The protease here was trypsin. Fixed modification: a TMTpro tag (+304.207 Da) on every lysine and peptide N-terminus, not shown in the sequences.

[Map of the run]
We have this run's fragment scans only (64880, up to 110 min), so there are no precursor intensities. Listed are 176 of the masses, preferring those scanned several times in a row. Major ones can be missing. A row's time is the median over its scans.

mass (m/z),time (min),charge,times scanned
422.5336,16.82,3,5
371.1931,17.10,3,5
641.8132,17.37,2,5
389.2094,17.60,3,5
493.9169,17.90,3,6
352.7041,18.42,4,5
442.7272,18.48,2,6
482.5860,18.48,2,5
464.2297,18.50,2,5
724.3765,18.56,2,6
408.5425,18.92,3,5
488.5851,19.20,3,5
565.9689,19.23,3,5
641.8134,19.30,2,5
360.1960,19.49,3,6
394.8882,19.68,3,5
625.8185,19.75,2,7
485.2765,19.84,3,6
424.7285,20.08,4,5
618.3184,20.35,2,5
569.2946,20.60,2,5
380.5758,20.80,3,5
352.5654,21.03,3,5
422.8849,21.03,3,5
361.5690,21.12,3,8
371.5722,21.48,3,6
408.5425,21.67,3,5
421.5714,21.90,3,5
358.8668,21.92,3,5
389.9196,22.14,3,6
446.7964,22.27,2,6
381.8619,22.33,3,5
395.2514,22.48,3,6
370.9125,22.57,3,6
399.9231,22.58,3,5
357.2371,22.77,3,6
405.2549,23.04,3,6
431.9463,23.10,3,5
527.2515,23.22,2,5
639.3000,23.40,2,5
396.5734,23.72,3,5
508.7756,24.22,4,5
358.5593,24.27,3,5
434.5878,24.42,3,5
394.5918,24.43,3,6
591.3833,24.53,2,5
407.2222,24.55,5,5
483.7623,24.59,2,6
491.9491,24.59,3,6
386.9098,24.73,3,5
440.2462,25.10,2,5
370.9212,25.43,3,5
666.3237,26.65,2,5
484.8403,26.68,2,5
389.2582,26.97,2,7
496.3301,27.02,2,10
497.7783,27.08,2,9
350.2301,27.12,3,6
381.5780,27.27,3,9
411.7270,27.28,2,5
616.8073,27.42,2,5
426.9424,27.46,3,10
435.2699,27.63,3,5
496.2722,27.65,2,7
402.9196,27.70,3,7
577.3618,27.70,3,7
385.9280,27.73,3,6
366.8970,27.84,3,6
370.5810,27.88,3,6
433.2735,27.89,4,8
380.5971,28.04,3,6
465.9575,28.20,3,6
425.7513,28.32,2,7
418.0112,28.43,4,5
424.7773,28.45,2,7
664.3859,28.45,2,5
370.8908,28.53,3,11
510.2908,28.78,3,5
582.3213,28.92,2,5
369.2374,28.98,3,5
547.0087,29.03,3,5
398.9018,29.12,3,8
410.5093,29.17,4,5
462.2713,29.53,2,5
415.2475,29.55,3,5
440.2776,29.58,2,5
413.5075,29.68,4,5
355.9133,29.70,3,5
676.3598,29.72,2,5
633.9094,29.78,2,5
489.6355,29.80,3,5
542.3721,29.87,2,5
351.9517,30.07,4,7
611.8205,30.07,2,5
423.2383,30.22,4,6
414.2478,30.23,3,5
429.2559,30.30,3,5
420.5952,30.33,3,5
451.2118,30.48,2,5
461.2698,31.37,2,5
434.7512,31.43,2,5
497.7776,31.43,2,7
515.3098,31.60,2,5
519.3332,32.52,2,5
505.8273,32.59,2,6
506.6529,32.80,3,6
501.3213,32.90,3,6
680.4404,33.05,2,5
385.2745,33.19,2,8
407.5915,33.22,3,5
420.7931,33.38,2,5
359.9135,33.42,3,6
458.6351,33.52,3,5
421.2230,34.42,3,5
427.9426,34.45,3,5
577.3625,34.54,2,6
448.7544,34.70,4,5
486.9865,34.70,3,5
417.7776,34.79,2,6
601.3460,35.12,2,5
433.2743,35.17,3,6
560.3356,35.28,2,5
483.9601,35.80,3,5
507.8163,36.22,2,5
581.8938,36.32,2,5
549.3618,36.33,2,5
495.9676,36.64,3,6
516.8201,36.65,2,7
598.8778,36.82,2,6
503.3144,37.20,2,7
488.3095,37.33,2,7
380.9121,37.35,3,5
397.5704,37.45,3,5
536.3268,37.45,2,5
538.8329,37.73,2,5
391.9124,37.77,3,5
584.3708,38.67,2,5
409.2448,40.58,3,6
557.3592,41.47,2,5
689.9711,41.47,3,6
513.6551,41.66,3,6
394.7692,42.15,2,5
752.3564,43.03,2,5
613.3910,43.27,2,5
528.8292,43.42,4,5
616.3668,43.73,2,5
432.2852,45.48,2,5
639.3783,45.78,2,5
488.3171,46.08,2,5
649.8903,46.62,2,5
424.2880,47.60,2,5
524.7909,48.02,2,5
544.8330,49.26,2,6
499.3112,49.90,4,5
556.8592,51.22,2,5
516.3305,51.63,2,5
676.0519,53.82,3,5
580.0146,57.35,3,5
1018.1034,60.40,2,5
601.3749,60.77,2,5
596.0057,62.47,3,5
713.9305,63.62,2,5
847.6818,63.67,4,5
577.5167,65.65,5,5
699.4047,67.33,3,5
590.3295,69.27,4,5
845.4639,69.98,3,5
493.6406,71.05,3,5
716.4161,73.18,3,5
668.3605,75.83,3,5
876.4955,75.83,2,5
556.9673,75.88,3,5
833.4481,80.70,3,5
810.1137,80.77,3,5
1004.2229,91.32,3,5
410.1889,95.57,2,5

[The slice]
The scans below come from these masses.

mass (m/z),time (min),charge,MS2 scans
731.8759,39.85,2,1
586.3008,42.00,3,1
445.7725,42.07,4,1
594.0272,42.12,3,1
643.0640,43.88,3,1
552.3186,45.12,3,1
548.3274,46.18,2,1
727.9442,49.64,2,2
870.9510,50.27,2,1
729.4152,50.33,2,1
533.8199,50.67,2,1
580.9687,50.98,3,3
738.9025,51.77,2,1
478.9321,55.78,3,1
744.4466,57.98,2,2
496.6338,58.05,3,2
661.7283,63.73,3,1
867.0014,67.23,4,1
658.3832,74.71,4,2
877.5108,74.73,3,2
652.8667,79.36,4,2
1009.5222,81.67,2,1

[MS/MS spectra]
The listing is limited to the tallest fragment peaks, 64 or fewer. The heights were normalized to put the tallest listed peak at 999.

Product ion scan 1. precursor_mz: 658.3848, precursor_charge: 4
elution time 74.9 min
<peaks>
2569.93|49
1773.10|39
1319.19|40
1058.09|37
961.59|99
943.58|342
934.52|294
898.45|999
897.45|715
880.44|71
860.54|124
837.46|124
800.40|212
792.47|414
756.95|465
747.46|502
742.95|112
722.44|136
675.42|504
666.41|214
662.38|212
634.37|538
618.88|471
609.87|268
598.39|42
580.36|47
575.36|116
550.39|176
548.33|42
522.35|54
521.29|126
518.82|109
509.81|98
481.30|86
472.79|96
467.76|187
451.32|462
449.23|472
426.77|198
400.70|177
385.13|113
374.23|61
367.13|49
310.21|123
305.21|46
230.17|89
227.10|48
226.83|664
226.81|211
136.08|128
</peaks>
Assignment: KDPSLSLYAIPDGDVK
Certainty: 99%
Ion assignments: 675.42: b7++ | 618.88: b6++ | 756.95: b8++ | 451.32: y1 | 792.47: b9++ | 934.52: y6 | 609.87: b6-H2O++ | 666.41: b7-H2O++ | 426.77: b2++ | 467.76: y6++ | 550.39: y2 | 722.44: y4 | 136.08: immonium Y | 837.46: y5 | 575.36: b5++ | 385.13: int. PDGD | 518.82: b4++ | 509.81: b4-H2O++ | 305.21: cleaved tag
Looks chimeric with: ESILLTIPPGSQAGQR (3+, m/z 657.71): 521.29: b2 | 634.37: b3 | 747.46: b4 | 800.40: y8 | 860.54: b5 | 897.45: y9 | 961.59: b6

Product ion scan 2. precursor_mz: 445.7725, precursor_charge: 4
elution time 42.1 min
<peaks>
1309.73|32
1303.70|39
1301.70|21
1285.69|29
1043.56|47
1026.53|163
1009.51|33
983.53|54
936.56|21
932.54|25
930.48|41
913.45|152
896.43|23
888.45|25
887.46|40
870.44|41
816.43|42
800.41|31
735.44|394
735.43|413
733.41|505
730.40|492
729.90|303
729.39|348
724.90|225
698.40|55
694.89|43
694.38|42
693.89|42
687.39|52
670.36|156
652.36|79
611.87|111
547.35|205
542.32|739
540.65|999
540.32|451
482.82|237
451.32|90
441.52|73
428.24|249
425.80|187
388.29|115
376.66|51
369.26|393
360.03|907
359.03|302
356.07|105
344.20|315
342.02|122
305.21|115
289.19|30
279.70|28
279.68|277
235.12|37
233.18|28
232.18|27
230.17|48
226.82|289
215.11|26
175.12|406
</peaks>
Assignment: KLNEELNRR
Certainty: 99%
Ion assignments: 175.12: y1 | 369.26: b1++ | 344.20: y5++ | 279.68: y4++ | 428.24: y3-NH3 | 482.82: b3++ | 547.35: b4++ | 425.80: b2++ | 1026.53: y8-NH3 | 670.36: y5-NH3 | 913.45: y7-NH3 | 305.21: cleaved tag | 611.87: b5++ | 441.52: prec-NH3++++ | 687.39: y5 | 1043.56: y8 | 816.43: y6 | 930.48: y7

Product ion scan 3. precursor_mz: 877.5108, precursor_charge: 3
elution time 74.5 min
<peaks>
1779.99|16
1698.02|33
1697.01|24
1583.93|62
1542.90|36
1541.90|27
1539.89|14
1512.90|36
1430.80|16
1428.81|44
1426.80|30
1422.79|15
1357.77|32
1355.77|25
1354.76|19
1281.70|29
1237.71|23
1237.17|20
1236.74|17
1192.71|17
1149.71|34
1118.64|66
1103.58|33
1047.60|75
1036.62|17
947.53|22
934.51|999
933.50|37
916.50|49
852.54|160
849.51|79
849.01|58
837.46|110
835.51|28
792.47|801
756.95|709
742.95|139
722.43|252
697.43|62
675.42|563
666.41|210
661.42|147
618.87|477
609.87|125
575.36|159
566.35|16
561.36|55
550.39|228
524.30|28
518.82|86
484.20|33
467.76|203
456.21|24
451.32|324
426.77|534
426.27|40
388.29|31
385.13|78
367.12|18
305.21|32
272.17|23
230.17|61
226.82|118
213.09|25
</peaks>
Same neutral mass as scan 1, at another charge and at about the same time. Shared peaks include scan 1's b8++, b9++, y1, y2, y4, y5, y6 and y6++.
Assignment: KDPSLSLYAIPDGDVK
Certainty: 99%
Ion assignments: 934.51: y6 | 792.47: b9++ | 756.95: b8++ | 675.42: b7++ | 426.77: b2++ | 618.87: b6++ | 451.32: y1 | 722.43: y4 | 550.39: y2 | 666.41: b7-H2O++ | 467.76: y6++ | 852.54: b2 | 575.36: b5++ | 609.87: b6-H2O++ | 837.46: y5 | 518.82: b4++ | 849.51: b10++ M+1 | 385.13: int. PDGD | 1047.60: y7 | 1118.64: y8 | 1583.93: b9 | 849.01: b10++ | 916.50: y6-H2O | 1512.90: b8 | 1149.71: b5 | 1698.02: b10 M+1 | 484.20: int. PDGDV | 305.21: cleaved tag | 1281.70: y9 | 835.51: b2-NH3 | 524.30: y7++ | 213.09: int. DP | 1697.01: b10 | 1036.62: b4 | 1236.74: b6 | 566.35: b5-H2O++

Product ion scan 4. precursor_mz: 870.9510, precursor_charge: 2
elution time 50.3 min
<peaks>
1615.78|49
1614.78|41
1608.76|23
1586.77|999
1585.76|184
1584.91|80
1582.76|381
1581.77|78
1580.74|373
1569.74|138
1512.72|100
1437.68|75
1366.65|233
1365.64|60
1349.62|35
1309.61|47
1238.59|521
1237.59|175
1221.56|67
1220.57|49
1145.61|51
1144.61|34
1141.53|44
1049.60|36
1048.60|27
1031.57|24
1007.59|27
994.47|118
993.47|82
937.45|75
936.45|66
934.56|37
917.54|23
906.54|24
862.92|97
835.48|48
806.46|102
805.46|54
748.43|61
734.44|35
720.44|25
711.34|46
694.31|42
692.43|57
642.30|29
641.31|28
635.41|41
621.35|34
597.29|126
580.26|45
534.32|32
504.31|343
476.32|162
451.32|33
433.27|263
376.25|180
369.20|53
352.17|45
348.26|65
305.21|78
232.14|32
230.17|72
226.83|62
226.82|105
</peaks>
Assignment: AGAPFGPGANPMHGR
Certainty: 99%
Ion assignments: 504.31: b3 | 433.27: b2 | 376.25: b1 | 1237.59: y12 | 476.32: a3 | 597.29: y5 | 993.47: y10 | 305.21: cleaved tag | 937.45: y9 M+1 | 936.45: y9 | 348.26: a1 | 748.43: b5 | 1365.64: y14 | 805.46: b6 | 369.20: y3 | 1220.57: y12-NH3 | 711.34: y6 | 352.17: y3-NH3 | 580.26: y5-NH3 | 694.31: y6-NH3 | 1144.61: b10 | 232.14: y2 | 720.44: a5
Looks chimeric with: QTSLTVNGPSK (2+, m/z 870.51): 451.32: y1 | 534.32: b2 | 621.35: b3 | 635.41: y3 | 692.43: y4 | 734.44: b4 | 835.48: b5 | 934.56: b6 | 1048.60: b7

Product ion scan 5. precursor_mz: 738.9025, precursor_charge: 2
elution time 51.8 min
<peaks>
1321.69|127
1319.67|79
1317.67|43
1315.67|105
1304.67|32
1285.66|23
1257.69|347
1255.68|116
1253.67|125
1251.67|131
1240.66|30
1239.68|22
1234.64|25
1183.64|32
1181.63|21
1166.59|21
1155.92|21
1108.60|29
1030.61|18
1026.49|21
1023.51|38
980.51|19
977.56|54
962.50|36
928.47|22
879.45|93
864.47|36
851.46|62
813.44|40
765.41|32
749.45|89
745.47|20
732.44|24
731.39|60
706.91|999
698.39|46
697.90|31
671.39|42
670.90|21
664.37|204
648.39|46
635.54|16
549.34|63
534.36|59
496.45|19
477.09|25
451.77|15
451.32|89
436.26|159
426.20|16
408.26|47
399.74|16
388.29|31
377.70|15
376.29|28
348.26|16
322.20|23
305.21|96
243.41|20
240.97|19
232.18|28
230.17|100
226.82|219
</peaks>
Assignment: MLDTNM[Oxidation]K
Certainty: 99%
Ion assignments: 706.91: prec-CH4SO++ | 664.37: b3 | 436.26: b1 | 305.21: cleaved tag | 879.45: b5 | 749.45: y4-CH4SO | 451.32: y1 | 549.34: b2 | 851.46: a5 | 534.36: y2-CH4SO | 977.56: y6-CH4SO | 408.26: a1 | 813.44: y4 | 864.47: y5-CH4SO | 962.50: b6-CH4SO | 765.41: b4 | 928.47: y5 | 1026.49: b6

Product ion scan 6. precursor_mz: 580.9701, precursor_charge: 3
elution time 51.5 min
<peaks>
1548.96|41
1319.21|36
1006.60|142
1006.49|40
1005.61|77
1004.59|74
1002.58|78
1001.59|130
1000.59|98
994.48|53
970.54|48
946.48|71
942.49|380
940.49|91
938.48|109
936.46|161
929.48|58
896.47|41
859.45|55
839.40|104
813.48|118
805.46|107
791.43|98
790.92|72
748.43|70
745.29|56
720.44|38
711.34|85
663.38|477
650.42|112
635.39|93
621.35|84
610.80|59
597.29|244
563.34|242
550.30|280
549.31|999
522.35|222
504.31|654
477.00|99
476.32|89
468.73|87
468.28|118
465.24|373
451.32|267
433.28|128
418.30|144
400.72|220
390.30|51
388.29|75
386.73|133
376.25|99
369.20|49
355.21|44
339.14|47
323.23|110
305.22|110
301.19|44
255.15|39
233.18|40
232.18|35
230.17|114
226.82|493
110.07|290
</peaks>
The same neutral mass as scan 4, at another charge. Shared peaks include scan 4's b1, b2, b3, b5, b6, y3, y5 and y6.
Assignment: AGAPFGPGANPMHGR
Certainty: 99%
Ion assignments: 504.31: b3 | 110.07: immonium H | 597.29: y5 | 433.28: b2 | 305.22: cleaved tag | 805.46: b6 | 839.40: y8 | 376.25: b1 | 476.32: a3 | 468.73: y9++ | 711.34: y6 | 748.43: b5 | 369.20: y3 | 720.44: a5
Looks chimeric with: MNIHEYQAK (3+, m/z 581.32): 451.32: y1 | 522.35: y2 | 550.30: b2 | 650.42: y3 | 663.38: b3 | 813.48: y4 | 929.48: b5

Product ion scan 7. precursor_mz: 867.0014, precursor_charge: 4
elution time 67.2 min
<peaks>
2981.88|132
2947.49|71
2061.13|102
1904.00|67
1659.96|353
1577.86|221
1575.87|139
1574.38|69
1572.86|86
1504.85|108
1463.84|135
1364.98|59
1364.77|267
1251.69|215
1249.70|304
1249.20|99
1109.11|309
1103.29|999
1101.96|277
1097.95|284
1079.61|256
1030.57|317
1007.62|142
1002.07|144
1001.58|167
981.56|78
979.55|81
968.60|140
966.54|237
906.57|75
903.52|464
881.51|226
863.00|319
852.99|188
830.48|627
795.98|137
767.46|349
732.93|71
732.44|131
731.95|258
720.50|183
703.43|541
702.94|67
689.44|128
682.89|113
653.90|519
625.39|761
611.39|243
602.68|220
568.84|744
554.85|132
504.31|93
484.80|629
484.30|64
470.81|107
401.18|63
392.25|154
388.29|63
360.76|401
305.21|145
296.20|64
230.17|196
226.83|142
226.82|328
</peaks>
Assignment: SSGKPAIGVGAGNTPVVIDETADIKR
Certainty: 99%
Ion assignments: 625.39: b7++ | 568.84: b6++ | 484.80: b4++ | 830.48: y12++ | 703.43: b9++ | 653.90: b8++ | 903.52: b14++ | 360.76: y3++ | 1659.96: y12 | 767.46: b11++ | 1030.57: y17++ | 1364.77: y9 | 731.95: b10++ | 966.54: y15++ | 1251.69: y8 | 852.99: b13++ | 720.50: y3 | 1001.58: b16++ | 392.25: b1 | 305.21: cleaved tag | 1007.62: y6 | 968.60: b4 | 795.98: b12++ | 1463.84: y10 | 682.89: y9++ | 1249.20: y22++ | 504.31: y6++ | 906.57: y5 | 296.20: int. PVV

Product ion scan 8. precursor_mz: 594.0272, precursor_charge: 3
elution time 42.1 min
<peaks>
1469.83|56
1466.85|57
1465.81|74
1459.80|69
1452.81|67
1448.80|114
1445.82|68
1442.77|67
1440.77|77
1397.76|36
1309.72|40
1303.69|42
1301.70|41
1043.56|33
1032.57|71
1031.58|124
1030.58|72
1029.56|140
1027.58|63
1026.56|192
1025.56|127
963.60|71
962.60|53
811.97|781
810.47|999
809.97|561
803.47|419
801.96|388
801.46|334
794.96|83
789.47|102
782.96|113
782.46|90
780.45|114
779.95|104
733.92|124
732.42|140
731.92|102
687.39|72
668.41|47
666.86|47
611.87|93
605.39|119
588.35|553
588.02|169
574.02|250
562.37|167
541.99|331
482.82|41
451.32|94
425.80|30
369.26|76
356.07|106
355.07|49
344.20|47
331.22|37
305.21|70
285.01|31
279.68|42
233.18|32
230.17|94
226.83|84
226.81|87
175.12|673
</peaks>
Same neutral mass as scan 2, in a different charge state and at about the same time. Recurring here: that scan's b2++, b3++, b5++, y1, y4++, y5, y5++ and y8.
Assignment: KLNEELNRR
Certainty: 99%
Ion assignments: 175.12: y1 | 588.35: prec-NH3+++ | 588.02: prec-H2O+++ | 1025.56: y8-H2O | 611.87: b5++ | 369.26: b1++ | 687.39: y5 | 305.21: cleaved tag | 668.41: b6++ | 344.20: y5++ | 279.68: y4++ | 482.82: b3++ | 331.22: y2 | 1043.56: y8 | 425.80: b2++

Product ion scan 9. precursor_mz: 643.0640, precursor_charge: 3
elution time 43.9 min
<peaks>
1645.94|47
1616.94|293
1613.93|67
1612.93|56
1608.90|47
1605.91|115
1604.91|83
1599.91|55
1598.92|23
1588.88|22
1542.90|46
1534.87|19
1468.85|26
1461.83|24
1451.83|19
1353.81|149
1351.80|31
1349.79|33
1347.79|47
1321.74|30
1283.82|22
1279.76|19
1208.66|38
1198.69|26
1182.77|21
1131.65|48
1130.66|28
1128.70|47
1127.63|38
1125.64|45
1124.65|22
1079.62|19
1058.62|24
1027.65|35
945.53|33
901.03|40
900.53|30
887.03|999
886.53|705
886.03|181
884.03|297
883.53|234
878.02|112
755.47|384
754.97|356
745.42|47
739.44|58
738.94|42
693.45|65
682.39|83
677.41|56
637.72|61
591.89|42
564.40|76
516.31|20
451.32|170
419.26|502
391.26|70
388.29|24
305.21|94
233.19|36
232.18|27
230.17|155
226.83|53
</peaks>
Assignment: NPQTGKEIK
Certainty: 99%
Ion assignments: 419.26: b1 | 755.47: y8++ M+1 | 754.97: y8++ | 451.32: y1 | 305.21: cleaved tag | 682.39: b7++ | 564.40: y2 | 391.26: a1 | 693.45: y3 | 739.44: b8++ M+1 | 745.42: b4 | 738.94: b8++ | 591.89: y5++ | 945.53: int. PQTGKE | 1283.82: y6 | 1182.77: y5 | 516.31: b2

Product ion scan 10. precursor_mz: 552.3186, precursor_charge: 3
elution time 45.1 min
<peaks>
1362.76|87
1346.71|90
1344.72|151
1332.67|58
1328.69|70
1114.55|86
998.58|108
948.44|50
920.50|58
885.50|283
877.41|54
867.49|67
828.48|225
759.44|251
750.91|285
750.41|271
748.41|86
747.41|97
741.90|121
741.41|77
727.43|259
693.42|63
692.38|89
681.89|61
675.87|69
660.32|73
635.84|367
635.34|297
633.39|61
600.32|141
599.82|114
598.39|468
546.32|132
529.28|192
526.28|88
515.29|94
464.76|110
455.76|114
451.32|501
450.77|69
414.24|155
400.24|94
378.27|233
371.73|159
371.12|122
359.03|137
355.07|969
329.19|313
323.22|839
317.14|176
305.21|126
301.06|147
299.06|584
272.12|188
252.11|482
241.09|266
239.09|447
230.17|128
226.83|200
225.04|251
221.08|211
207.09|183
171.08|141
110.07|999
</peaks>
Assignment: HNTLGTEFK
Certainty: 99%
Ion assignments: 110.07: immonium H | 451.32: y1 | 598.39: y2 | 329.19: b3++ | 885.50: y5 | 727.43: y3 | 828.48: y4 | 529.28: b7++ | 414.24: b5++ | 546.32: prec-H2O+++ | 305.21: cleaved tag | 455.76: b6-H2O++ | 464.76: b6++ | 998.58: y6 | 867.49: y5-H2O

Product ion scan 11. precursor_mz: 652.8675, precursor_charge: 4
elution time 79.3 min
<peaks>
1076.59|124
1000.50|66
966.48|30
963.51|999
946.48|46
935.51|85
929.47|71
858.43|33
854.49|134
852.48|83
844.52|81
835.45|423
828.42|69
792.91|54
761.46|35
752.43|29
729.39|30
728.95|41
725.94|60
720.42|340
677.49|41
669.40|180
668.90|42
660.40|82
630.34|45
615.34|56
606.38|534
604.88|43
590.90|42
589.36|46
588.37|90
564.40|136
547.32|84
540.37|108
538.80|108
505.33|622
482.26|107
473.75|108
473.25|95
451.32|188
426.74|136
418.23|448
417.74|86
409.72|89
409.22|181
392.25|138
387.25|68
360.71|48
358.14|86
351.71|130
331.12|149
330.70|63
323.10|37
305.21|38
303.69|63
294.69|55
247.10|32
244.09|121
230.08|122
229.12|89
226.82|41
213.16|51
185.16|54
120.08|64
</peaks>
Assignment: GVQYIDAHAPNNAFEILK
Certainty: 80%
Also possible: something unlisted (20%)
Ion assignments: 963.51: b6-NH3 | 451.32: y1 | 564.40: y2 | 828.42: b13++ | 120.08: immonium F | 792.91: b12++ | 589.36: b3 | 630.34: b9++ | 677.49: y3 | 305.21: cleaved tag | 966.48: b15++ | 752.43: b4

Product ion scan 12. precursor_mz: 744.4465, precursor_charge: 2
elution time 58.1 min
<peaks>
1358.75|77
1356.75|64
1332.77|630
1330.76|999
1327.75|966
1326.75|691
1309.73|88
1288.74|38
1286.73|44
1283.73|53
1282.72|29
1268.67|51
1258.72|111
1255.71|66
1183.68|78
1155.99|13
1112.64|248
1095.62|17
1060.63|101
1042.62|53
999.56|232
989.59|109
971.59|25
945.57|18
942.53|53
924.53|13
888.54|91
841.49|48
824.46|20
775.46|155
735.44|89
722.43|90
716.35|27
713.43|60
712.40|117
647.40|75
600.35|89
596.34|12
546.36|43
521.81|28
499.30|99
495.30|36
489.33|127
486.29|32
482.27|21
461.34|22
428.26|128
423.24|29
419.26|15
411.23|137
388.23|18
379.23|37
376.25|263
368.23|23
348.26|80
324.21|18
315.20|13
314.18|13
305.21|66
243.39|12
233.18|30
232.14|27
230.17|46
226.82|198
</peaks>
Assignment: ALGTQITAPVGR
Certainty: 99%
Ion assignments: 376.25: b1 | 1112.64: y11 | 999.56: y10 | 775.46: b5 | 411.23: y4-NH3 | 428.26: y4 | 489.33: b2 | 989.59: b7 | 1060.63: b8 | 499.30: y5 | 888.54: b6 | 600.35: y6 | 735.44: prec-H2O++ | 348.26: a1 | 647.40: b4 | 305.21: cleaved tag | 713.43: y7 | 942.53: y9 | 1042.62: b8-H2O | 841.49: y8 | 546.36: b3 | 232.14: y2 | 971.59: b7-H2O | 461.34: a2 | 482.27: y5-NH3 | 824.46: y8-NH3 | 1095.62: y11-NH3 | 924.53: y9-H2O | 314.18: y3-NH3

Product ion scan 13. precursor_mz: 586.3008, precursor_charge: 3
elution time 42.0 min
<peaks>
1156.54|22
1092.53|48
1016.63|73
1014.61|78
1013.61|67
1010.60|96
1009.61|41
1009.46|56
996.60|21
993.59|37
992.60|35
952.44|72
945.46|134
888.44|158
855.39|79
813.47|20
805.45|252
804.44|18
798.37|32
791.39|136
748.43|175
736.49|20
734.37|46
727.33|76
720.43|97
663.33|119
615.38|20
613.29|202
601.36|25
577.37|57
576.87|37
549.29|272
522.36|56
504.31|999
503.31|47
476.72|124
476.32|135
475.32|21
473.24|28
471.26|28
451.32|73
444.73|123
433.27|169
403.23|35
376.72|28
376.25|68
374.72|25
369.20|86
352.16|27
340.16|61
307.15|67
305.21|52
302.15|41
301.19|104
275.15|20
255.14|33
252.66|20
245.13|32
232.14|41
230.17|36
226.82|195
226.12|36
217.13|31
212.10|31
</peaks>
Compared with scan 6, the neutral mass is about 15.99 Da heavier. Recurring here: scan 6's b1, b2, b3, b5, b6 and y3. Moved by the same mass, divided by the ion's charge: that scan's y5 to 613.29, y6 to 727.33, y8 to 855.39, y9++ to 476.72.
Assignment: AGAPFGPGANPM[Oxidation]HGR
Certainty: 99%
Ion assignments: 504.31: b3 | 549.29: y5-CH4SO | 805.45: b6 | 613.29: y5 | 748.43: b5 | 433.27: b2 | 888.44: y9-CH4SO | 791.39: y8-CH4SO | 476.32: a3 | 945.46: y10-CH4SO | 476.72: y9++ | 444.73: y9-CH4SO++ | 663.33: y6-CH4SO | 720.43: a5 | 369.20: y3 | 855.39: y8 | 727.33: y6 | 952.44: y9 | 376.25: b1 | 307.15: y5++ | 340.16: int. PGAN | 1009.46: y10 | 305.21: cleaved tag | 1092.53: y11-CH4SO | 734.37: y7-CH4SO | 232.14: y2 | 302.15: int. PFG | 226.12: int. GAP | 798.37: y7 | 245.13: int. PF | 217.13: int. PF-CO | 212.10: int. NP | 601.36: b4 | 1156.54: y11 | 275.15: y5-CH4SO++

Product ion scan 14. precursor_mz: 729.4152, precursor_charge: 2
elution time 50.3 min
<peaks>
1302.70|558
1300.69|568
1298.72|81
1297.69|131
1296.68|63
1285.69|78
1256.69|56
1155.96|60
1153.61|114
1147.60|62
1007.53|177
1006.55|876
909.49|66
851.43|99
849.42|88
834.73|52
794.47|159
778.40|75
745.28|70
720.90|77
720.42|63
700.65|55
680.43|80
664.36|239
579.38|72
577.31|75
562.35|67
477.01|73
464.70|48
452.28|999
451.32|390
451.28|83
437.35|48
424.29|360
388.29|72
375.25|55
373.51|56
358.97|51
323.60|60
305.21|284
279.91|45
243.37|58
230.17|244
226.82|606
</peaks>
Assignment: FPDNTQK
Certainty: 99%
Ion assignments: 452.28: b1 | 1006.55: y6 | 451.32: y1 | 424.29: a1 | 305.21: cleaved tag | 664.36: b3 | 794.47: y4 | 680.43: y3 | 720.90: prec-NH3++ | 778.40: b4 | 579.38: y2 | 562.35: y2-NH3 | 909.49: y5 | 720.42: prec-H2O++

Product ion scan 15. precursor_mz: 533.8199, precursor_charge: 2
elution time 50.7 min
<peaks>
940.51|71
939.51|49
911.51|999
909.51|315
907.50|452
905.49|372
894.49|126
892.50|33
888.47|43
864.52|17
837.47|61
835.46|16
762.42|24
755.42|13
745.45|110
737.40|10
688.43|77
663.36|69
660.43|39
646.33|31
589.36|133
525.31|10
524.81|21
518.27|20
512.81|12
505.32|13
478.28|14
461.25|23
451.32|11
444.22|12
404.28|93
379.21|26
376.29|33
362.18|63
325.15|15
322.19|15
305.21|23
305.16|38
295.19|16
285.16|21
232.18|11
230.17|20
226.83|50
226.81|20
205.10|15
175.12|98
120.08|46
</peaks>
Assignment: VQGVGFR
Certainty: 99%
Ion assignments: 589.36: b3 | 745.45: b5 | 175.12: y1 | 404.28: b1 | 688.43: b4 | 663.36: y6 | 362.18: y3-NH3 | 120.08: immonium F | 660.43: a4 | 305.16: y2-NH3 | 376.29: a1 | 646.33: y6-NH3 | 379.21: y3 | 305.21: cleaved tag | 461.25: y4-NH3 | 524.81: prec-H2O++ | 285.16: int. QGV | 518.27: y5-NH3 | 322.19: y2 | 478.28: y4 | 525.31: prec-NH3++

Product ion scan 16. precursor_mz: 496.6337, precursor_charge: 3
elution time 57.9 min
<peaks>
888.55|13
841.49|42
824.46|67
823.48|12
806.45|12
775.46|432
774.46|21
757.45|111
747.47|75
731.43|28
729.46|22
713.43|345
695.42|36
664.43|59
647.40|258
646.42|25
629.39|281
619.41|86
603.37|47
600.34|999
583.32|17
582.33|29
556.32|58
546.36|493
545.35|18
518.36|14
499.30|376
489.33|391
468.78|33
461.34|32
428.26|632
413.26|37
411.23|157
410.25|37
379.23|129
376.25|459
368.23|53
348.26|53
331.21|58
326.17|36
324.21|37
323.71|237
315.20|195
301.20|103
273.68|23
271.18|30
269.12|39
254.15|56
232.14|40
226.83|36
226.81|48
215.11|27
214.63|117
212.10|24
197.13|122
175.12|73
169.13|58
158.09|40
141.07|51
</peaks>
Same neutral mass as scan 12, in a different charge state and at about the same time. Shared peaks include scan 12's b5, b6, y2, y4, y5, y6, y7 and y8.
Assignment: ALGTQITAPVGR
Certainty: 99%
Ion assignments: 600.34: y6 | 428.26: y4 | 546.36: b3 | 376.25: b1 | 775.46: b5 | 489.33: b2 | 499.30: y5 | 713.43: y7 | 629.39: b4-H2O | 647.40: b4 | 411.23: y4-NH3 | 197.13: int. PV | 214.63: y4++ | 757.45: b5-H2O | 619.41: a4 | 747.47: a5 | 175.12: y1 | 824.46: y8-NH3 | 169.13: int. PV-CO | 331.21: y3 | 254.15: int. PVG | 348.26: a1 | 841.49: y8 | 232.14: y2 | 158.09: y1-NH3 | 410.25: y4-H2O | 695.42: y7-H2O | 461.34: a2 | 582.33: y6-H2O | 215.11: y2-NH3 | 583.32: y6-NH3 | 518.36: a3 | 888.55: b6 | 823.48: y8-H2O

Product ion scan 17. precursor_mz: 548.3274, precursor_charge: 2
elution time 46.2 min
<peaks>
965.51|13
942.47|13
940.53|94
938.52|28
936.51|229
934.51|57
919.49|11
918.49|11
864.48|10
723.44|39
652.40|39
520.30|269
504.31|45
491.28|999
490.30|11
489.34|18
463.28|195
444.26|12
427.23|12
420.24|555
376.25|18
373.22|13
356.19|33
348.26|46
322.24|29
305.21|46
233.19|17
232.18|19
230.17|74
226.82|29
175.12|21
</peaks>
Assignment: ALYAPTR
Certainty: 90%
Ion assignments: 305.21: cleaved tag | 348.26: a1 | 652.40: b3 | 723.44: b4 | 356.19: y3-NH3 | 175.12: y1 | 376.25: b1 | 489.34: b2 | 373.22: y3 | 444.26: y4 | 427.23: y4-NH3

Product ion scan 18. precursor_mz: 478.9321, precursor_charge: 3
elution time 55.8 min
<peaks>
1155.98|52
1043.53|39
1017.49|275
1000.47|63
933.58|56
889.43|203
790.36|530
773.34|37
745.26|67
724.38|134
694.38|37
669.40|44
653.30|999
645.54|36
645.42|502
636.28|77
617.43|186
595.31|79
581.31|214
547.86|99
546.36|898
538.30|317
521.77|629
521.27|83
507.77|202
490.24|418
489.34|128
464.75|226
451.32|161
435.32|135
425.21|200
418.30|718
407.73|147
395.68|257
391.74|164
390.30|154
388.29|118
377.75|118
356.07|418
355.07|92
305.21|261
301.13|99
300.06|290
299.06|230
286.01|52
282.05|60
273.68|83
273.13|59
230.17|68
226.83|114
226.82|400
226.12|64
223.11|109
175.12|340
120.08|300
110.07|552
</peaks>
Assignment: IQVHYWER
Certainty: 99%
Ion assignments: 653.30: y4 | 546.36: b2 | 418.30: b1 | 110.07: immonium H | 790.36: y5 | 645.42: b3 | 490.24: y3 | 175.12: y1 | 1017.49: y7 | 305.21: cleaved tag | 395.68: y5++ | 889.43: y6 | 617.43: a3 | 391.74: b4++ | 390.30: a1 | 301.13: int. HY | 636.28: y4-NH3 | 1000.47: y7-NH3 | 273.13: int. HY-CO | 773.34: y5-NH3

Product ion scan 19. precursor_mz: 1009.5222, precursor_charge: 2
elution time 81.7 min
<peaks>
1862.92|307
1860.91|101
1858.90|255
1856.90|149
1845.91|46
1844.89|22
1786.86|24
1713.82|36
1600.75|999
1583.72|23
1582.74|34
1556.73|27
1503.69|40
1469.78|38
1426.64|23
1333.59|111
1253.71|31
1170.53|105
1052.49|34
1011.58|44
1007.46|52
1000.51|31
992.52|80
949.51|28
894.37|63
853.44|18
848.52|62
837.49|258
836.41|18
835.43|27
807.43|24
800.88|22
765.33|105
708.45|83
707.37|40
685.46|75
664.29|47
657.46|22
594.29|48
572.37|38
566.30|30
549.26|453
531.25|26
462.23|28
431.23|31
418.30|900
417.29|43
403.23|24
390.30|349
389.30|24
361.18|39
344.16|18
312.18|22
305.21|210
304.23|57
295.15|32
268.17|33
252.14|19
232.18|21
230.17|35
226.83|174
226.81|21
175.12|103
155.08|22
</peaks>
Assignment: LPGLYYIETDSTGER
Certainty: 99%
Ion assignments: 1600.75: y14 | 418.30: b1 | 549.26: y5 | 390.30: a1 | 305.21: cleaved tag | 1333.59: y11 | 1170.53: y10 | 765.33: y7 | 175.12: y1 | 685.46: b4 | 894.37: y8 | 848.52: b5 | 1007.46: y9 | 594.29: int. PGLYY | 664.29: y6 | 1011.58: b6 | 707.37: int. PGLYYI | 1503.69: y13 | 361.18: y3 | 1469.78: b10 | 572.37: b3 | 1582.74: y14-H2O | 268.17: int. PGL | 431.23: int. PGLY | 1253.71: b8 | 1000.51: prec-H2O++ | 462.23: y4 | 531.25: y5-H2O | 1583.72: y14-NH3 | 800.88: y14++ | 155.08: int. PG | 657.46: a4 | 344.16: y3-NH3

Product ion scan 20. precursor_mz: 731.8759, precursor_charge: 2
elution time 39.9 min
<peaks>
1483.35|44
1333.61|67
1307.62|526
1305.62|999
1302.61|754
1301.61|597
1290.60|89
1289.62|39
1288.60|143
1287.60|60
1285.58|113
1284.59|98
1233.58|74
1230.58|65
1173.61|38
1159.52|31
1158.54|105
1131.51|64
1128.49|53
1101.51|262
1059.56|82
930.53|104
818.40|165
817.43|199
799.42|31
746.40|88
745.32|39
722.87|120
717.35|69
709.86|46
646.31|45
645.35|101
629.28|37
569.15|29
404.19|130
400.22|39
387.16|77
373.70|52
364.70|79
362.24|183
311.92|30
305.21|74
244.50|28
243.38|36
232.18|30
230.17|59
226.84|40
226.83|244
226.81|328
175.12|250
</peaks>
Assignment: GPGETALENDR
Certainty: 99%
Ion assignments: 1101.51: y10 | 175.12: y1 | 817.43: b6 | 362.24: b1 | 818.40: y7 | 404.19: y3 | 722.87: prec-H2O++ | 930.53: b7 | 645.35: b4 | 746.40: b5 | 1059.56: b8 | 387.16: y3-NH3 | 305.21: cleaved tag | 717.35: y6 | 646.31: y5 | 1173.61: b9 | 629.28: y5-NH3 | 799.42: b6-H2O

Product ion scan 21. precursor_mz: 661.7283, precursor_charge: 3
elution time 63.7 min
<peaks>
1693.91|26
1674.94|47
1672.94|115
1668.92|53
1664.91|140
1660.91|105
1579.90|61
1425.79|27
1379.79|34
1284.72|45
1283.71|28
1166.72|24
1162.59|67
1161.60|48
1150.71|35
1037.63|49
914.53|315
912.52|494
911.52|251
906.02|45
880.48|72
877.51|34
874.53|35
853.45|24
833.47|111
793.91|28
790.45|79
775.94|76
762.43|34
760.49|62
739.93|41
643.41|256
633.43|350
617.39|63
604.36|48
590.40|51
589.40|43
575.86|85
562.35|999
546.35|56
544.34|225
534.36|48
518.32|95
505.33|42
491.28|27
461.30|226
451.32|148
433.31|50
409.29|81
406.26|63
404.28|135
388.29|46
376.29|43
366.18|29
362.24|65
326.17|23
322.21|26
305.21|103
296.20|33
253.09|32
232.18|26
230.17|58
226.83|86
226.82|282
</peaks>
Assignment: VTVNDITETVRK
Certainty: 90%
Ion assignments: 451.32: y1 | 404.28: b1 | 833.47: b5 | 305.21: cleaved tag | 575.86: y7++ | 790.45: y11++ | 1579.90: y11 | 590.40: y2-NH3 | 433.31: y1-H2O | 1037.63: y6 | 376.29: a1 | 505.33: b2 | 739.93: y10++ | 1150.71: y7 | 1379.79: y9

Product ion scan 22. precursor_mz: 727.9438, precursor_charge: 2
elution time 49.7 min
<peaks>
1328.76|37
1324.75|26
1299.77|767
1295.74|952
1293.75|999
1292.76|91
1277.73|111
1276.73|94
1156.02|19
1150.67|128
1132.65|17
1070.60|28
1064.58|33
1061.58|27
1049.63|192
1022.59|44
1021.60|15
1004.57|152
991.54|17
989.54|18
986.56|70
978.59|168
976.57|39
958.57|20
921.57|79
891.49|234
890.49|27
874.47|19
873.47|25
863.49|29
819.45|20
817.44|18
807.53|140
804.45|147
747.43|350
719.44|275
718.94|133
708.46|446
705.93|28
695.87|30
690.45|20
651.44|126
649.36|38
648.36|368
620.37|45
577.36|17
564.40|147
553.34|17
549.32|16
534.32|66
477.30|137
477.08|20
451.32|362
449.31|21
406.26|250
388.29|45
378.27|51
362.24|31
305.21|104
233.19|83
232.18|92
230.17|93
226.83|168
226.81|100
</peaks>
Assignment: TAGNVGSLK
Certainty: 99%
Ion assignments: 708.46: y4 | 648.36: b4 | 451.32: y1 | 747.43: b5 | 719.44: prec-NH3++ | 406.26: b1 | 891.49: b7 | 1049.63: y8 | 978.59: y7 | 1004.57: b8 | 804.45: b6 | 564.40: y2 | 807.53: y5 | 477.30: b2 | 718.94: prec-H2O++ | 651.44: y3 | 305.21: cleaved tag | 921.57: y6 | 986.56: b8-H2O | 534.32: b3 | 378.27: a1 | 620.37: a4 | 976.57: a8 | 863.49: a7 | 873.47: b7-H2O | 449.31: a2 | 690.45: y4-H2O | 874.47: b7-NH3

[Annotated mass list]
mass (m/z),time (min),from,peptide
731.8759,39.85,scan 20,GPGETALENDR
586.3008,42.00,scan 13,AGAPFGPGANPM[Oxidation]HGR
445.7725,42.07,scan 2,KLNEELNRR
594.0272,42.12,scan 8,KLNEELNRR
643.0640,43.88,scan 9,NPQTGKEIK
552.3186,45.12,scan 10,HNTLGTEFK
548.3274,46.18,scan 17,ALYAPTR
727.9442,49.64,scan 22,TAGNVGSLK
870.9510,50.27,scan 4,AGAPFGPGANPMHGR
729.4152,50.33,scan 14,FPDNTQK
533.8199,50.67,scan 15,VQGVGFR
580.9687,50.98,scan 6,AGAPFGPGANPMHGR
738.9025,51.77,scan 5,MLDTNM[Oxidation]K
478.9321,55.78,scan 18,IQVHYWER
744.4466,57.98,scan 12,ALGTQITAPVGR
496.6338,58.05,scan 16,ALGTQITAPVGR
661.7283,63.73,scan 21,VTVNDITETVRK
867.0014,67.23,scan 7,SSGKPAIGVGAGNTPVVIDETADIKR
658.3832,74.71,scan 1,KDPSLSLYAIPDGDVK
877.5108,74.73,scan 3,KDPSLSLYAIPDGDVK
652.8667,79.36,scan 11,GVQYIDAHAPNNAFEILK (uncertain)
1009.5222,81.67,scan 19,LPGLYYIETDSTGER